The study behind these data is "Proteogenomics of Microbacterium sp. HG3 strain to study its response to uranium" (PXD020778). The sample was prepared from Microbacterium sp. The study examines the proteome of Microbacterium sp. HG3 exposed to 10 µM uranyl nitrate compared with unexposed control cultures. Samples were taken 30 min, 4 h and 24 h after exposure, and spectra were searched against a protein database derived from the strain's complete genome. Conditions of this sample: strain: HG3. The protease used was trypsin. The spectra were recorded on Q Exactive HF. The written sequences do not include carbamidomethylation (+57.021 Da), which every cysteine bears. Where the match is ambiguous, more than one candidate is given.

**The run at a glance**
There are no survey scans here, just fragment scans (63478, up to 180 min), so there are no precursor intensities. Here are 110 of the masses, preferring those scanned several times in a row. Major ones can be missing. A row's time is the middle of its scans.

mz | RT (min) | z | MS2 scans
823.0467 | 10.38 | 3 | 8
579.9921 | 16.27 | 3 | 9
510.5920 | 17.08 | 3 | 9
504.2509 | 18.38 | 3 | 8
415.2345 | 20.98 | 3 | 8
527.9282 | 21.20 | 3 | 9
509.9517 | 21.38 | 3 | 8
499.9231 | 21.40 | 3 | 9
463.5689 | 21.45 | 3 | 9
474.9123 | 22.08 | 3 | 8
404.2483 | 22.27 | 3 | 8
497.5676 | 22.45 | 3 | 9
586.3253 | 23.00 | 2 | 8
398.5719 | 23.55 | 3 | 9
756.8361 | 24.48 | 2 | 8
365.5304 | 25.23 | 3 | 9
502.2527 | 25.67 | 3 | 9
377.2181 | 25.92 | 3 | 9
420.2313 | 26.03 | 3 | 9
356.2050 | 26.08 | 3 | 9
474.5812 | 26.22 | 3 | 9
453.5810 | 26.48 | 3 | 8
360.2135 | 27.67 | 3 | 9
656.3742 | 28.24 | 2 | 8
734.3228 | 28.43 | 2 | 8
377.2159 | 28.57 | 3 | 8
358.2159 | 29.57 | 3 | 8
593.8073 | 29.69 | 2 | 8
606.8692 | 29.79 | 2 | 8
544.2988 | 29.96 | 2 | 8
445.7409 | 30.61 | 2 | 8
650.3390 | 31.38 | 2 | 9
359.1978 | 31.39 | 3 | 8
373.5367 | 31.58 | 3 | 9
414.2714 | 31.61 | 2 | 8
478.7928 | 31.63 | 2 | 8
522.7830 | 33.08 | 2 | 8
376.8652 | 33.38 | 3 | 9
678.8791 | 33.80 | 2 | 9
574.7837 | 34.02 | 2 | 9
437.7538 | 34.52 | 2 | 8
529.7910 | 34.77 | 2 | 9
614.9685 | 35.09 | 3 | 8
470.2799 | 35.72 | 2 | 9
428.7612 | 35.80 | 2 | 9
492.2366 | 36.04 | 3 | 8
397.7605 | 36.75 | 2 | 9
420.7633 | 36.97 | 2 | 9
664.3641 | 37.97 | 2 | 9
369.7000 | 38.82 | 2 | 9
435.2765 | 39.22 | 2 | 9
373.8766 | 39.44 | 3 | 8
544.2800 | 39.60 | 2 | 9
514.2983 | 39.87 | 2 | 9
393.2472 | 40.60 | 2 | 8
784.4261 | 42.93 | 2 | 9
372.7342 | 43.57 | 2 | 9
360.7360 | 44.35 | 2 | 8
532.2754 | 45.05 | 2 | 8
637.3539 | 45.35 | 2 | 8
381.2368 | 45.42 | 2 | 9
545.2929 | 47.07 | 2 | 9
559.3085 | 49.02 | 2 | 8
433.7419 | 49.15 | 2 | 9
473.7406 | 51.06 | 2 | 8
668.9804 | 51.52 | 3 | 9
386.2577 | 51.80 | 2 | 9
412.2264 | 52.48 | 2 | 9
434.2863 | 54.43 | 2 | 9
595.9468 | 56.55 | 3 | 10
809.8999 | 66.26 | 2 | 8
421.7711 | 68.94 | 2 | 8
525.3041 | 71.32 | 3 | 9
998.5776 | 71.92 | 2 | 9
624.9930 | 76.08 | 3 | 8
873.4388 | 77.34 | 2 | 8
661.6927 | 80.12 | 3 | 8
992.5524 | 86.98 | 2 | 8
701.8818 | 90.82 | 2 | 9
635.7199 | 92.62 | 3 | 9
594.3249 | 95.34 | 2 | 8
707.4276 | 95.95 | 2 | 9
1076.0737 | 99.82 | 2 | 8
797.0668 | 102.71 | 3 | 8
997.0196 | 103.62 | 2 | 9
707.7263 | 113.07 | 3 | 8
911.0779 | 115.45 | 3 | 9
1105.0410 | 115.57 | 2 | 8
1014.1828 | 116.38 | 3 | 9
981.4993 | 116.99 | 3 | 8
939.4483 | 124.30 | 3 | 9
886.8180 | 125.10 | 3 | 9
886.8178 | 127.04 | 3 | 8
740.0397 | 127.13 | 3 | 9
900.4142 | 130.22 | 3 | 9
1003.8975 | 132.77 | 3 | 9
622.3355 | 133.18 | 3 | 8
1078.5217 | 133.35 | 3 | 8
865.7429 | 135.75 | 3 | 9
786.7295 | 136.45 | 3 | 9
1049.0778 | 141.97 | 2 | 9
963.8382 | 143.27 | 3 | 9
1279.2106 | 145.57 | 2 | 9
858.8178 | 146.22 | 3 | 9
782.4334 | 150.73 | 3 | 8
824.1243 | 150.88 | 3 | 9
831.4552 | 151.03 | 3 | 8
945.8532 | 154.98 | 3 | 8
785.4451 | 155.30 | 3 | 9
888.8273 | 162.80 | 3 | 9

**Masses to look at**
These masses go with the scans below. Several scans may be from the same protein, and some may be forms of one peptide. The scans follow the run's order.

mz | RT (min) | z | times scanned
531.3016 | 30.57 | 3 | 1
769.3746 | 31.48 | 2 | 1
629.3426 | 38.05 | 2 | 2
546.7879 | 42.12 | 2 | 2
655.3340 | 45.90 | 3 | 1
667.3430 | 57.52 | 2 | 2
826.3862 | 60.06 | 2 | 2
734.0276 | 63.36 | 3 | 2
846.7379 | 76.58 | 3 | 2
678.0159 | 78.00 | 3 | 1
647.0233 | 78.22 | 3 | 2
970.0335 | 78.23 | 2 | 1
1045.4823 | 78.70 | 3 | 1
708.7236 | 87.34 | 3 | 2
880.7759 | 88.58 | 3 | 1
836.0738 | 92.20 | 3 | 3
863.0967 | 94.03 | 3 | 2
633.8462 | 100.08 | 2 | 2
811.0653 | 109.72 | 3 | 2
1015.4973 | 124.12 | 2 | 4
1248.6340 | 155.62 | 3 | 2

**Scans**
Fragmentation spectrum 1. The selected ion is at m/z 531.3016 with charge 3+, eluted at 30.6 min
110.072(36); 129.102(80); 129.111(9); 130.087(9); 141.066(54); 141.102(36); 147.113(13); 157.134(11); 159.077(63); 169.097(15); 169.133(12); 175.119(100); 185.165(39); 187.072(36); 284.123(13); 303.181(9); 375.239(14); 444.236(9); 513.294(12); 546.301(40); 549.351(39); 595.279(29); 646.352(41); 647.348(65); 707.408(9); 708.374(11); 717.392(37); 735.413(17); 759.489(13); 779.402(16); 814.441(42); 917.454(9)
Proposed peptides:
1) GEPVRPVPLTGTVNR [highly likely]
Annotated peaks:
mz,ion
159.077,a2
175.119,y1
187.072,b2
284.123,b3
546.301,y5
549.351,int. PVRPV
647.348,y6
735.413,b7
Probable co-eluting peptide: ETHQVLAPADGVVTR, charge 3, m/z 531.62; its peaks: y3 375.239, y6 646.352, b6 708.374, y7 717.392, b7 779.402, y8 814.441

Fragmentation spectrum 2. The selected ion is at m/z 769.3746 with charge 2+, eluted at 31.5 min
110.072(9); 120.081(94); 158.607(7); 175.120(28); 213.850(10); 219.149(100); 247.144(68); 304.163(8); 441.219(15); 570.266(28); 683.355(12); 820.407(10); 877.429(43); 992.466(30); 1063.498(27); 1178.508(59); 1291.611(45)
Proposed peptides:
1) FVIDADGHIEHER [more likely than not]
2) FVLDADGHIEHER [less likely]
Source protein: Prephenate dehydratase (pheA, A0ACD4B4W1, Microbacterium maritypicum)
Annotated peaks (top candidate):
mz,ion
110.072,imm H
120.081,imm F
175.120,y1
219.149,a2
247.144,b2
304.163,y2
441.219,y3
570.266,y4
683.355,y5
820.407,y6
877.429,y7
992.466,y8
1063.498,y9
1178.508,y10
1291.611,y11

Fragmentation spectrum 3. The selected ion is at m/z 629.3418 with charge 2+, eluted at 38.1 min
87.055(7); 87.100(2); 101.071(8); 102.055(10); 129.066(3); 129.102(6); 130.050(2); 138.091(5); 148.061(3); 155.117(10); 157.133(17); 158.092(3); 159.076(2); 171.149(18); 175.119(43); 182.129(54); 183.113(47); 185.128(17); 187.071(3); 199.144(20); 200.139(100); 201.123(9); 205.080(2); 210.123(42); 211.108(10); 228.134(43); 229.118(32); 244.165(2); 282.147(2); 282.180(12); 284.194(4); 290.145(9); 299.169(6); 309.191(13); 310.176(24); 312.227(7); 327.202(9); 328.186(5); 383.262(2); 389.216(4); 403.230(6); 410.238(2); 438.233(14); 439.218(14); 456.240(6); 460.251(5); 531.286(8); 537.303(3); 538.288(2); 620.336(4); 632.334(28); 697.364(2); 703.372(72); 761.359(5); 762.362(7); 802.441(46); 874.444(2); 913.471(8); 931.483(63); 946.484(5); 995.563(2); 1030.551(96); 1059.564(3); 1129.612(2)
Proposed peptides:
1) QVVEVATQIDR [almost certain]
Source protein: DUF885 domain-containing protein (MLI01_18650, A0A4Y4B987, Microbacterium maritypicum)
Annotated peaks:
mz,ion
101.071,a1
102.055,imm E
158.092,y1-NH3
171.149,int. VV-CO
175.119,y1
199.144,int. VV
200.139,a2
201.123,int. VE-CO
210.123,b2-H2O
211.108,b2-NH3
228.134,b2
229.118,int. VE
290.145,y2
309.191,b3-H2O
310.176,b3-NH3
327.202,b3
328.186,int. VVE
403.230,y3
438.233,b4-H2O
439.218,b4-NH3
456.240,b4
531.286,y4
537.303,b5-H2O
538.288,b5-NH3
620.336,p-H2O++
632.334,y5
703.372,y6
802.441,y7
913.471,y8-H2O
931.483,y8
1030.551,y9
1129.612,y10

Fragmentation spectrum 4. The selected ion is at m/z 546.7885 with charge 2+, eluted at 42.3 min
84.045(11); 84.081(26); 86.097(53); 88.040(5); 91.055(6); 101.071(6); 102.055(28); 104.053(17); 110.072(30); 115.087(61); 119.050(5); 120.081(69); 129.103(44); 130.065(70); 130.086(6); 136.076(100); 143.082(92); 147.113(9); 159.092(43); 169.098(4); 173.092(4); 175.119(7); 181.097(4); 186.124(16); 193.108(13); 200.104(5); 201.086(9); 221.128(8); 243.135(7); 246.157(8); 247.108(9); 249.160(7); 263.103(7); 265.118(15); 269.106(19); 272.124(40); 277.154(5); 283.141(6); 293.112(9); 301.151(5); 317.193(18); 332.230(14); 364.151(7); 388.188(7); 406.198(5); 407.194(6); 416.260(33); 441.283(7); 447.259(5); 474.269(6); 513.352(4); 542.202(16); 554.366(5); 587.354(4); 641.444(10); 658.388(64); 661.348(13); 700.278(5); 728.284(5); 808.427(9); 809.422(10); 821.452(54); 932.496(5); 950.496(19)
Proposed peptides:
1) AAEYLEVARA [almost certain]
Annotated peaks:
mz,ion
84.045,imm E-H2O
86.097,imm L/I
102.055,imm E
115.087,a2
136.076,imm Y
143.082,b2
173.092,int. AE-CO
201.086,int. AE
243.135,int. LE
246.157,y2
249.160,int. YL-CO
265.118,int. EY-CO
272.124,b3
277.154,int. YL
293.112,int. EY
317.193,y3
364.151,int. AEY
388.188,int. EYL-H2O
406.198,int. EYL
416.260,y4
658.388,y6
821.452,y7
950.496,y8
Probable co-eluting peptide: HMGTDWTFDVDGKK, charge 3, m/z 546.25; its peaks: y1 147.113, b2 269.106, y3 332.230, y4 447.259, b5 542.202, y6 661.348, b6 728.284

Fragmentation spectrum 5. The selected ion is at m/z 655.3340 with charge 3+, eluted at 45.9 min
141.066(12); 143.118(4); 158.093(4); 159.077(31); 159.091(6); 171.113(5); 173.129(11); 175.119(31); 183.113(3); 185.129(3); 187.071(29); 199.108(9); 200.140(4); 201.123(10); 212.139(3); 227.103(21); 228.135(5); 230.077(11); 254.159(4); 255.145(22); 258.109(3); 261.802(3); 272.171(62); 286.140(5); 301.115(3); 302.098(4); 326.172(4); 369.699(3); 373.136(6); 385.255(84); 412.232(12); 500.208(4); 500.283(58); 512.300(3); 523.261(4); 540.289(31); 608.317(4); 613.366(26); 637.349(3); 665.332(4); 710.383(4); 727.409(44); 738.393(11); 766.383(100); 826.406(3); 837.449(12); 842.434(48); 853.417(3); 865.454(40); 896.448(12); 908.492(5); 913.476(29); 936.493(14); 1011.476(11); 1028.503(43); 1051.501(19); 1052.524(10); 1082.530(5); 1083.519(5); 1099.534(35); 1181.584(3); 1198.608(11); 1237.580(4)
Proposed peptides:
1) TGPRQPEVADADNLDLPR [almost certain]
Annotated peaks:
mz,ion
141.066,b2-H2O
143.118,int. VA-CO
158.093,y1-NH3
159.077,b2
171.113,int. VA
175.119,y1
187.071,int. AD
199.108,int. PE-CO
227.103,int. PE
228.135,a3
230.077,int. DN
254.159,y2-H2O
255.145,y2-NH3
258.109,int. ADA
272.171,y2
286.140,int. VAD
301.115,int. ADN
302.098,int. DAD
326.172,int. PEV
373.136,int. ADAD
385.255,y3
412.232,b4
500.283,y4
523.261,b5-NH3
540.289,b5
608.317,int. PRQPE
613.366,y5
637.349,b6
710.383,y6-NH3
727.409,y6
738.393,a7
766.383,b7
842.434,y7
865.454,b8
896.448,y8-NH3
908.492,a9
913.476,y8
936.493,b9
1011.476,y9-NH3
1028.503,y9
1099.534,y10
1181.584,y11-NH3
1198.608,y11
1237.580,b12

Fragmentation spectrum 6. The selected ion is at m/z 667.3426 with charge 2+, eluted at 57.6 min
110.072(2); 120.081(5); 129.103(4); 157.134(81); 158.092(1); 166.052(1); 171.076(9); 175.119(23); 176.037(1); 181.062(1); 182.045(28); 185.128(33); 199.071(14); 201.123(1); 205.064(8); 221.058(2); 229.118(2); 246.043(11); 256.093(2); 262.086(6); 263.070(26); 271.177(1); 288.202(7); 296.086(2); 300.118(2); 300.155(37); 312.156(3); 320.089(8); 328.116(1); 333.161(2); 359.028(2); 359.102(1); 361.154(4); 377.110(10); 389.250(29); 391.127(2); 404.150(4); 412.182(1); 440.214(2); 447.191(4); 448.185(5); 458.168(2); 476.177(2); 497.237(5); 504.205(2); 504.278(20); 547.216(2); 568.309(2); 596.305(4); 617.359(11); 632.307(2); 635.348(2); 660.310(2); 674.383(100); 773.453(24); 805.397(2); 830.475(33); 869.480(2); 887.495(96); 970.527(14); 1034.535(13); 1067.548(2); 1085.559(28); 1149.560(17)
Proposed peptides:
1) ALDM[+15.9949]GGVGLDTLR [almost certain]
Source protein: DUF885 domain-containing protein (MLI01_18650, A0A4Y4B987, Microbacterium maritypicum)
Annotated peaks:
mz,ion
157.134,a2
158.092,y1-NH3
175.119,y1
185.128,b2
201.123,int. LD-CO
205.064,int. M[+15.9949]G
229.118,int. LD
262.086,int. M[+15.9949]GG
263.070,int. DM[+15.9949]
271.177,y2-NH3
288.202,y2
300.155,b3
320.089,int. DM[+15.9949]G
361.154,int. M[+15.9949]GGV
377.110,int. DM[+15.9949]GG
389.250,y3
440.214,b5-CH4SO
447.191,b4
497.237,b6-CH4SO
504.278,y4
596.305,b7-CH4SO
617.359,y5
632.307,a7
635.348,p-CH4SO++
660.310,b7
674.383,y6
773.453,y7
830.475,y8
869.480,y9-H2O
887.495,y9
970.527,y10-CH4SO
1034.535,y10
1085.559,y11-CH4SO
1149.560,y11

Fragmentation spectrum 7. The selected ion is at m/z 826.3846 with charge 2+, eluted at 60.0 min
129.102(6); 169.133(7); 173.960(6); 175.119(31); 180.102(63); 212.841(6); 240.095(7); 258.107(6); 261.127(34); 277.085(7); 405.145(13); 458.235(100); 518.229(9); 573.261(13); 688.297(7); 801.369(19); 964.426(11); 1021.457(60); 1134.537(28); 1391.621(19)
Proposed peptides:
1) LM[+15.9949]EQLGYLDDPADR [almost certain]
Source protein: DUF885 domain-containing protein (MLI01_18650, A0A4Y4B987, Microbacterium maritypicum)
Annotated peaks:
mz,ion
175.119,y1
240.095,int. EQ-H2O
258.107,int. EQ
261.127,b2
277.085,int. M[+15.9949]E
405.145,int. M[+15.9949]EQ
458.235,y4
518.229,b4
573.261,y5
688.297,y6
801.369,y7
964.426,y8
1021.457,y9
1134.537,y10
1391.621,y12

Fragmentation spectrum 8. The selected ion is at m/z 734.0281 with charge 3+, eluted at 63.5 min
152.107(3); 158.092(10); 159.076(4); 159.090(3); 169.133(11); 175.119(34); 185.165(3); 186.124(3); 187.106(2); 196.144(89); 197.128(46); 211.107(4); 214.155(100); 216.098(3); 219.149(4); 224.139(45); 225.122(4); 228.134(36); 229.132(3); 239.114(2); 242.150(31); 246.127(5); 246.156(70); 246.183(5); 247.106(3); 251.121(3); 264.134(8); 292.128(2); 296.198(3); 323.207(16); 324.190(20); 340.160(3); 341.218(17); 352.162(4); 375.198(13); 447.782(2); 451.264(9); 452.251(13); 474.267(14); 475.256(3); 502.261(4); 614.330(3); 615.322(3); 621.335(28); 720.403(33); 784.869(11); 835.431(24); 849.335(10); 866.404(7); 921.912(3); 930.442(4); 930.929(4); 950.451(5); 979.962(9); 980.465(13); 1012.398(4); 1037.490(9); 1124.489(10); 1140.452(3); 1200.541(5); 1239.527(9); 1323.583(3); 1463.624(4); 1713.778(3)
Proposed peptides:
1) QIVQYPDRYSDDVFVEAR [almost certain]
Source protein: Prephenate dehydratase (pheA, A0ACD4B4W1, Microbacterium maritypicum)
Annotated peaks:
mz,ion
158.092,y1-NH3
175.119,y1
214.155,a2
224.139,b2-H2O
225.122,b2-NH3
228.134,int. VQ
229.132,y2-NH3
242.150,b2
246.156,y2
264.134,int. QY-CO
292.128,int. QY
323.207,b3-H2O
324.190,b3-NH3
341.218,b3
375.198,y3
451.264,b4-H2O
452.251,b4-NH3
474.267,y4
475.256,int. VFVE
614.330,b5-H2O
621.335,y5
720.403,y6
784.869,y13++
835.431,y7
866.404,y14++
921.912,y15-NH3++
950.451,y8
979.962,y16++
980.465,y16++ iso1
1037.490,y9
1713.778,y14-H2O

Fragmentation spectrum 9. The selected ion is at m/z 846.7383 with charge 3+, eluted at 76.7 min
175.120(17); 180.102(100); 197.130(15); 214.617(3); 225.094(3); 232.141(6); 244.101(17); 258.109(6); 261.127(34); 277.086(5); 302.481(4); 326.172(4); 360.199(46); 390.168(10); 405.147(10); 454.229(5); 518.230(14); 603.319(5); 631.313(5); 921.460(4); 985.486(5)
Against scan 7, this peptide measures about 886.44 Da heavier. Shared peaks include that scan's b2, b4 and y1.
Proposed peptides:
1) LM[+15.9949]EQLGYLDDPADRLGM[+15.9949]LDGQR [highly likely]
Source protein: DUF885 domain-containing protein (MLI01_18650, A0A4Y4B987, Microbacterium maritypicum)
Annotated peaks:
mz,ion
175.120,y1
197.130,b2-CH4SO
261.127,b2
326.172,b3-CH4SO
360.199,y3
390.168,b3
405.147,int. M[+15.9949]EQ
454.229,b4-CH4SO
518.230,b4
603.319,a5
631.313,b5

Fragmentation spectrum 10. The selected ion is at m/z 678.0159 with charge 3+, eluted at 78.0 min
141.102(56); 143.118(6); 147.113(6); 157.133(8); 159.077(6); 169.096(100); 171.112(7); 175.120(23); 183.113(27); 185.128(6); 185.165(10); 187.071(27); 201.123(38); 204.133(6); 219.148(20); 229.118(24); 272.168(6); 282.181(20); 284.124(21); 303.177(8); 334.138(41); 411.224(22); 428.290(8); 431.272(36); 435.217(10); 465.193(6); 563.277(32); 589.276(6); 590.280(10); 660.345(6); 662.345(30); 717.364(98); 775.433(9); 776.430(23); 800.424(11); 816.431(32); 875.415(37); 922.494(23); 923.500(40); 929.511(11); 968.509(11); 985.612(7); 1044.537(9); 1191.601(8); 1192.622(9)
Proposed peptides:
1) LDPALETTFDIVGGGDQRK [almost certain]
Annotated peaks:
mz,ion
147.113,y1
201.123,a2
229.118,b2
282.181,int. PAL
284.124,int. DPA
411.224,int. PALE
431.272,y3
660.345,y6
717.364,y7
816.431,y8
929.511,y9
1044.537,y10
1191.601,y11
Probable co-eluting peptide: GEFVFLVGASGSGK, charge 2, m/z 677.85; its peaks: b2 187.071, y2 204.133, b3 334.138, y5 435.217, y7 563.277, y8 662.345, y9 775.433, y10 922.494

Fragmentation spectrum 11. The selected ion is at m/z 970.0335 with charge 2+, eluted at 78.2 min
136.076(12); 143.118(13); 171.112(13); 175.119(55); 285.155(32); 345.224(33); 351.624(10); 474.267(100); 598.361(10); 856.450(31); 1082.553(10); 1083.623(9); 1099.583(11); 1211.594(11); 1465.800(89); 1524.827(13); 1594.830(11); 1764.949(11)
Proposed peptides:
1) GINLSLIESRPIGDELGR [highly likely]
Source protein: Prephenate dehydratase (pheA, A0ACD4B4W1, Microbacterium maritypicum)
Annotated peaks:
mz,ion
143.118,a2
171.112,b2
175.119,y1
285.155,b3
345.224,y3
474.267,y4
598.361,b6
856.450,y8
1082.553,y10-NH3
1083.623,b10
1099.583,y10
1211.594,y11-NH3
1465.800,b14
1594.830,b15
1764.949,b17

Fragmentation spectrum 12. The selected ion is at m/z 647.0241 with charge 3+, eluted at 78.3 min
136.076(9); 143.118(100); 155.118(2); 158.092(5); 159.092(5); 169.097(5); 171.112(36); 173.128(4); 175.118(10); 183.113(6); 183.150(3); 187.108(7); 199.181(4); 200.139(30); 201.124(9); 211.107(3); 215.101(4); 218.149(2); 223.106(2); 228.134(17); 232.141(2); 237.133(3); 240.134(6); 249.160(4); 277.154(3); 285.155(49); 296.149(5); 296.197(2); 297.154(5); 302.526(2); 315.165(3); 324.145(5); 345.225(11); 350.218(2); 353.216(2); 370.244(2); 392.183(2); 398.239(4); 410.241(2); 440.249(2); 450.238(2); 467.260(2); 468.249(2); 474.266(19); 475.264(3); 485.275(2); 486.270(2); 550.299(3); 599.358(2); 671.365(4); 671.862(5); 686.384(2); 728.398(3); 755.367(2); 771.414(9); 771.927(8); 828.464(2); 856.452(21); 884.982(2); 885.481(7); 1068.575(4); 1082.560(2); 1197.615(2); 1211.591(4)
Same neutral mass as scan 11, in a different charge state and at about the same time. Shared peaks include that scan's b2, b3, y1, y3, y4 and y8.
Proposed peptides:
1) GINLSLIESRPIGDELGR [almost certain]
Source protein: Prephenate dehydratase (pheA, A0ACD4B4W1, Microbacterium maritypicum)
Annotated peaks:
mz,ion
143.118,a2
158.092,y1-NH3
171.112,b2
173.128,int. LS-CO
175.118,y1
183.113,int. LS-H2O
200.139,int. IN-CO
201.124,int. LS
228.134,int. IN
232.141,y2
285.155,b3
297.154,int. NLS-H2O
315.165,int. NLS
345.225,y3
370.244,a4
398.239,b4
467.260,b5-H2O
468.249,b5-NH3
474.266,y4
485.275,b5
486.270,int. IESR
550.299,y10++
671.365,y12++
671.862,y12++ iso1
771.414,y14++
856.452,y8
884.982,y16++
1082.560,y10-NH3
1211.591,y11-NH3

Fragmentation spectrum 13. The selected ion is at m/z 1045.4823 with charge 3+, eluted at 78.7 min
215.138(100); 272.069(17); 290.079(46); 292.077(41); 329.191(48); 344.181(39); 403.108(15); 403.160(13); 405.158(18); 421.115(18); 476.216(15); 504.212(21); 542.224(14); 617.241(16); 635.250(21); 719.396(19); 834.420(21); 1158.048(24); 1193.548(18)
Proposed peptides:
1) TLECM[+15.9949]IAPTNEGGIYYTGPTDDFSRPGR [about even]
Source protein: a variant or close relative of DUF885 domain-containing protein (MLI01_18650, A0A4Y4B987, Microbacterium maritypicum), if the peptide is right
Annotated peaks:
mz,ion
215.138,b2
272.069,int. EC-H2O
290.079,int. EC
329.191,y3
344.181,b3
476.216,a4
504.212,b4
719.396,y6
834.420,y7

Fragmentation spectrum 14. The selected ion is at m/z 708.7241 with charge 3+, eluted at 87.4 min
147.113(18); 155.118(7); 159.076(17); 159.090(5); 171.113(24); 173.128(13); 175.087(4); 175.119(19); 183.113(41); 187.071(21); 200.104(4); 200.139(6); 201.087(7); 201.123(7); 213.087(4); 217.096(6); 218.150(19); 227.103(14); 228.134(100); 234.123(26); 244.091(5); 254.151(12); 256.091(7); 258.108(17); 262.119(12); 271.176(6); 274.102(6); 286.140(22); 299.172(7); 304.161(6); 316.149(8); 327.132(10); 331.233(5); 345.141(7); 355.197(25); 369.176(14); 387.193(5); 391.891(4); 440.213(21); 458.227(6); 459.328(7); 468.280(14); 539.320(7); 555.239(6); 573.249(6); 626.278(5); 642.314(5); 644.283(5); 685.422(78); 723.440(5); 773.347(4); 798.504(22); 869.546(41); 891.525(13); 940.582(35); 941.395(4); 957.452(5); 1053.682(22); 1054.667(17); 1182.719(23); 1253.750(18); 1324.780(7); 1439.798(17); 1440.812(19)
Proposed peptides:
1) GAVADASLDAAELAALPEKIAK [almost certain]
Annotated peaks:
mz,ion
147.113,y1
159.076,int. AS
171.113,int. AV
187.071,int. AD
200.139,a3
201.087,int. AE
201.123,y2-NH3
218.150,y2
227.103,int. PE
228.134,b3
256.091,int. DAS-H2O
258.108,int. ADA
271.176,a4
274.102,int. DAS
286.140,int. VAD
299.172,b4
316.149,int. SLD
331.233,y3
345.141,int. ADAS
355.197,int. PEK
459.328,y4
468.280,int. LPEK
539.320,int. PEKIA
685.422,y6
798.504,y7
869.546,y8
940.582,y9
1182.719,y11
1253.750,y12
1324.780,y13
1439.798,y14
1440.812,y14 iso1

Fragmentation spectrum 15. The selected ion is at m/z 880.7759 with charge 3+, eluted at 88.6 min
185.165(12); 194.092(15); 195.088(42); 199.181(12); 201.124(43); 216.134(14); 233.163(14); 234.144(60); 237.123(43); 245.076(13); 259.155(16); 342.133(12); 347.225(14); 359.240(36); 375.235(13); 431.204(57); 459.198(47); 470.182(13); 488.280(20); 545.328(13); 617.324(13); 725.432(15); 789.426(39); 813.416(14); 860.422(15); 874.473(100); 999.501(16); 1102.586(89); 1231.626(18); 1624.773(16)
Proposed peptides:
1) RFLGATIDLDETYEWGREELAR [highly likely]
Source protein: DUF885 domain-containing protein (MLI01_18650, A0A4Y4B987, Microbacterium maritypicum)
Annotated peaks:
mz,ion
359.240,y3
488.280,y4
617.324,y5
813.416,y7-NH3
874.473,b8
999.501,y8-NH3
1102.586,b10
1231.626,b11
1624.773,b14

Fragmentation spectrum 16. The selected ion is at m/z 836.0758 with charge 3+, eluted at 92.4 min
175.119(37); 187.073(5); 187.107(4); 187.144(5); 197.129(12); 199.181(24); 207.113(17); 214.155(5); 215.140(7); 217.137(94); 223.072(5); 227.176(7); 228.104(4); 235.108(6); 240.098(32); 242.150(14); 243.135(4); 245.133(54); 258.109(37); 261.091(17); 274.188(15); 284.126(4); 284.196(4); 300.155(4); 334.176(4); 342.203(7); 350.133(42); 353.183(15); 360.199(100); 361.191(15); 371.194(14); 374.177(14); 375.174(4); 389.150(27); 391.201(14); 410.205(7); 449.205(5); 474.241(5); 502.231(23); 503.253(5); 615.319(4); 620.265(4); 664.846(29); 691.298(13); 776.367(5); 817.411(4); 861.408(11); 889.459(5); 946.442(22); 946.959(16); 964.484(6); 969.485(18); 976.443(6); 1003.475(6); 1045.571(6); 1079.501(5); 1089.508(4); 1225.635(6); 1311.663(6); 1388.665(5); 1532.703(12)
Proposed peptides:
1) LMEQLGYLDDPADRLGMLDGQR [highly likely]
Source protein: DUF885 domain-containing protein (MLI01_18650, A0A4Y4B987, Microbacterium maritypicum)
Annotated peaks:
mz,ion
175.119,y1
187.073,int. AD
214.155,int. QL-CO
217.137,a2
240.098,int. EQ-H2O
242.150,int. QL
245.133,b2
258.109,int. EQ
261.091,int. ME
284.126,int. DPA
334.176,int. LGY
353.183,int. EQL-H2O
360.199,y3
371.194,int. EQL
374.177,b3
389.150,int. MEQ
449.205,int. GYLD
474.241,a4
502.231,b4
615.319,b5
664.846,y12++
776.367,y7
889.459,y8
946.442,y17++
1045.571,y9
1311.663,y12-NH3

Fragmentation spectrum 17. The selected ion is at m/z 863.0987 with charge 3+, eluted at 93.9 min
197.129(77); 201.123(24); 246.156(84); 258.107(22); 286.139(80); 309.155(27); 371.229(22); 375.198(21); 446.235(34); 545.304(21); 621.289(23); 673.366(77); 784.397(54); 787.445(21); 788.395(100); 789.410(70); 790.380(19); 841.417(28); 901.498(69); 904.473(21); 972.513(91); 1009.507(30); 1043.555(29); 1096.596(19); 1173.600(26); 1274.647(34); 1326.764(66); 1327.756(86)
Proposed peptides:
1) RTYSYLGPAGTFTEAALDQVAEAR [highly likely]
Source protein: Prephenate dehydratase (pheA, A0ACD4B4W1, Microbacterium maritypicum)
Annotated peaks:
mz,ion
246.156,y2
375.198,y3
446.235,y4
545.304,y5
673.366,y6
784.397,b6
788.395,y7
841.417,b7
972.513,y9
1009.507,b9
1043.555,y10

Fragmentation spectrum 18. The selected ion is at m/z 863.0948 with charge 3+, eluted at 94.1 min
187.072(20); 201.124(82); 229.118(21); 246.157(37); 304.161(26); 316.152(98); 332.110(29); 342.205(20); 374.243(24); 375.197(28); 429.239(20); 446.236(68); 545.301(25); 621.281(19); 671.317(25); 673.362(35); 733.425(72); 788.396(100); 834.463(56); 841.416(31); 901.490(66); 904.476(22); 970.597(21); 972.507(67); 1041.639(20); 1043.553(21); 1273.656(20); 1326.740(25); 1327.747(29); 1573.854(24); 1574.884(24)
Same precursor as scan 17 and at about the same time. Shared peaks include scan 17's y2, y3, y4, y5, y6, y7, y9 and y10.
Proposed peptides:
1) RTYSYLGPAGTFTEAALDQVAEAR [almost certain]
Source protein: Prephenate dehydratase (pheA, A0ACD4B4W1, Microbacterium maritypicum)
Annotated peaks:
mz,ion
201.124,int. LD-CO
229.118,int. LD
246.157,y2
375.197,y3
446.236,y4
545.301,y5
671.317,b5
673.362,y6
788.396,y7
841.416,b7
901.490,y8
972.507,y9
1043.553,y10
1273.656,y12

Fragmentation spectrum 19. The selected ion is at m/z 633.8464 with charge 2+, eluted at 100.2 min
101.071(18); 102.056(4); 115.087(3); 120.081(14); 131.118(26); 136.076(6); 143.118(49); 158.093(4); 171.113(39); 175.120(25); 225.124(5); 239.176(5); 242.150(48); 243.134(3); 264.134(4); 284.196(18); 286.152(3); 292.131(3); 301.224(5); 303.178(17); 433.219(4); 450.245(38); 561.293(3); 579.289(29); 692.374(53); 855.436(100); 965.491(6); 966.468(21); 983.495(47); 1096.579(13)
Proposed peptides:
1) GLLQYLEFGAR [almost certain]
Annotated peaks:
mz,ion
101.071,imm Q
102.056,imm E
120.081,imm F
136.076,imm Y
143.118,a2
158.093,y1-NH3
171.113,b2
175.120,y1
225.124,int. LE-H2O
242.150,int. LQ
243.134,int. LE
264.134,int. QY-CO
284.196,b3
286.152,y3-NH3
292.131,int. QY
303.178,y3
433.219,y4-NH3
450.245,y4
579.289,y5
692.374,y6
855.436,y7
965.491,y8-H2O
966.468,y8-NH3
983.495,y8
1096.579,y9

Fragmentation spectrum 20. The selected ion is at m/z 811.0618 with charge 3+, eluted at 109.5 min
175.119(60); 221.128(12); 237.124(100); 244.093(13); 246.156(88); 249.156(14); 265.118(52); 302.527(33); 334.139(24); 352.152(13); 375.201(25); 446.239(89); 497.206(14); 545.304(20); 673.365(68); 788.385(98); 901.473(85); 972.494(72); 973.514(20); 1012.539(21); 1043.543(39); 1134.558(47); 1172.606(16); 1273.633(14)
Relative to scan 18, the neutral mass is about 156.10 Da lighter. Recurring here: that scan's y4, y5, y6, y7, y8, y9, y10 and y12.
Proposed peptides:
1) TYSYLGPAGTFTEAALDQVAEAR [almost certain]
Source protein: Prephenate dehydratase (pheA, A0ACD4B4W1, Microbacterium maritypicum)
Annotated peaks:
mz,ion
175.119,y1
237.124,a2
244.093,int. DQ
246.156,y2
265.118,b2
334.139,b3-H2O
352.152,b3
375.201,y3
446.239,y4
497.206,b4-H2O
545.304,y5
673.365,y6
788.385,y7
901.473,y8
972.494,y9
1043.543,y10
1172.606,y11
1273.633,y12

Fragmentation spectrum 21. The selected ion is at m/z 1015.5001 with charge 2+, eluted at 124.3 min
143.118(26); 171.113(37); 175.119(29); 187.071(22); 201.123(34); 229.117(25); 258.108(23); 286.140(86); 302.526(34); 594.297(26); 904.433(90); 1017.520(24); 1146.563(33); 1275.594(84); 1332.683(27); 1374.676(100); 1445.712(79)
Proposed peptides:
1) GIDIDAAVEEIYFGQFSR [almost certain]
Annotated peaks:
mz,ion
143.118,a2
171.113,b2
175.119,y1
187.071,int. DA
201.123,int. ID-CO
229.117,int. ID
258.108,int. DAA
286.140,b3
594.297,y5
904.433,y7
1017.520,y8
1146.563,y9
1275.594,y10
1374.676,y11
1445.712,y12

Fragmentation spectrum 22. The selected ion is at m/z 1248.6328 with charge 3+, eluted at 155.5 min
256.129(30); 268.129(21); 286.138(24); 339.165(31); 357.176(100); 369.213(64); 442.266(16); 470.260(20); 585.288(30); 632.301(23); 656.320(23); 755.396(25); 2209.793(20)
Proposed peptides:
1) TPSAIDAVADEWVDTIAVLAPTLGTYIGRDEVNDR [about even]
Source protein: DUF885 domain-containing protein (MLI01_18650, A0A4Y4B987, Microbacterium maritypicum), if the peptide is right
Annotated peaks:
mz,ion
256.129,int. PSA
268.129,b3-H2O
286.138,b3
339.165,b4-H2O
357.176,b4
369.213,int. PSAI
442.266,a5
470.260,b5
585.288,b6
632.301,y5
656.320,b7
755.396,b8

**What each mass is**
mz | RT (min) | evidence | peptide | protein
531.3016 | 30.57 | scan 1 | GEPVRPVPLTGTVNR | -
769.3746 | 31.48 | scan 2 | FVIDADGHIEHER (I or L uncertain) | pheA
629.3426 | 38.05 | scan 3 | QVVEVATQIDR | DUF885 domain-containing protein (A0A4Y4B987)
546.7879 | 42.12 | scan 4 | AAEYLEVARA | -
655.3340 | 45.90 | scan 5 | TGPRQPEVADADNLDLPR | -
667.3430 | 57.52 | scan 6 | ALDM[+15.9949]GGVGLDTLR | DUF885 domain-containing protein (A0A4Y4B987)
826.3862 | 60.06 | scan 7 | LM[+15.9949]EQLGYLDDPADR | DUF885 domain-containing protein (A0A4Y4B987)
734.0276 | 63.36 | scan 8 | QIVQYPDRYSDDVFVEAR | pheA
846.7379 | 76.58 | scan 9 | LM[+15.9949]EQLGYLDDPADRLGM[+15.9949]LDGQR | DUF885 domain-containing protein (A0A4Y4B987)
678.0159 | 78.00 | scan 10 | LDPALETTFDIVGGGDQRK | -
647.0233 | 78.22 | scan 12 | GINLSLIESRPIGDELGR | pheA
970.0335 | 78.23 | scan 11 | GINLSLIESRPIGDELGR | pheA
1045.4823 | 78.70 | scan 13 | TLECM[+15.9949]IAPTNEGGIYYTGPTDDFSRPGR (uncertain) | a variant or close relative of DUF885 domain-containing protein (A0A4Y4B987), if the peptide is right
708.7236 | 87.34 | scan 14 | GAVADASLDAAELAALPEKIAK | -
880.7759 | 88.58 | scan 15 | RFLGATIDLDETYEWGREELAR | DUF885 domain-containing protein (A0A4Y4B987)
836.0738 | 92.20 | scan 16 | LMEQLGYLDDPADRLGMLDGQR | DUF885 domain-containing protein (A0A4Y4B987)
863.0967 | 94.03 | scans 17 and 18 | RTYSYLGPAGTFTEAALDQVAEAR | pheA
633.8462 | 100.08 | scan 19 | GLLQYLEFGAR | -
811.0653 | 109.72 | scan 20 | TYSYLGPAGTFTEAALDQVAEAR | pheA
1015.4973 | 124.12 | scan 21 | GIDIDAAVEEIYFGQFSR | -
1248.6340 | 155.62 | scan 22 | TPSAIDAVADEWVDTIAVLAPTLGTYIGRDEVNDR (uncertain) | DUF885 domain-containing protein (A0A4Y4B987), if the peptide is right

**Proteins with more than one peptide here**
- Scans 2, 8, 11, 12, 17, 18 and 20: 5 peptides of Prephenate dehydratase (pheA, A0ACD4B4W1, Microbacterium maritypicum). These scans cover residues 5-28, 224-241, 244-256 and 283-300 of its 313 residues.
- Scans 3, 6, 7, 9, 15 and 16: 5 peptides of DUF885 domain-containing protein (MLI01_18650, A0A4Y4B987, Microbacterium maritypicum). These scans cover residues 161-171, 244-265, 426-447 and 540-552 of its 558 residues. Scans 13 and 22 may belong here too.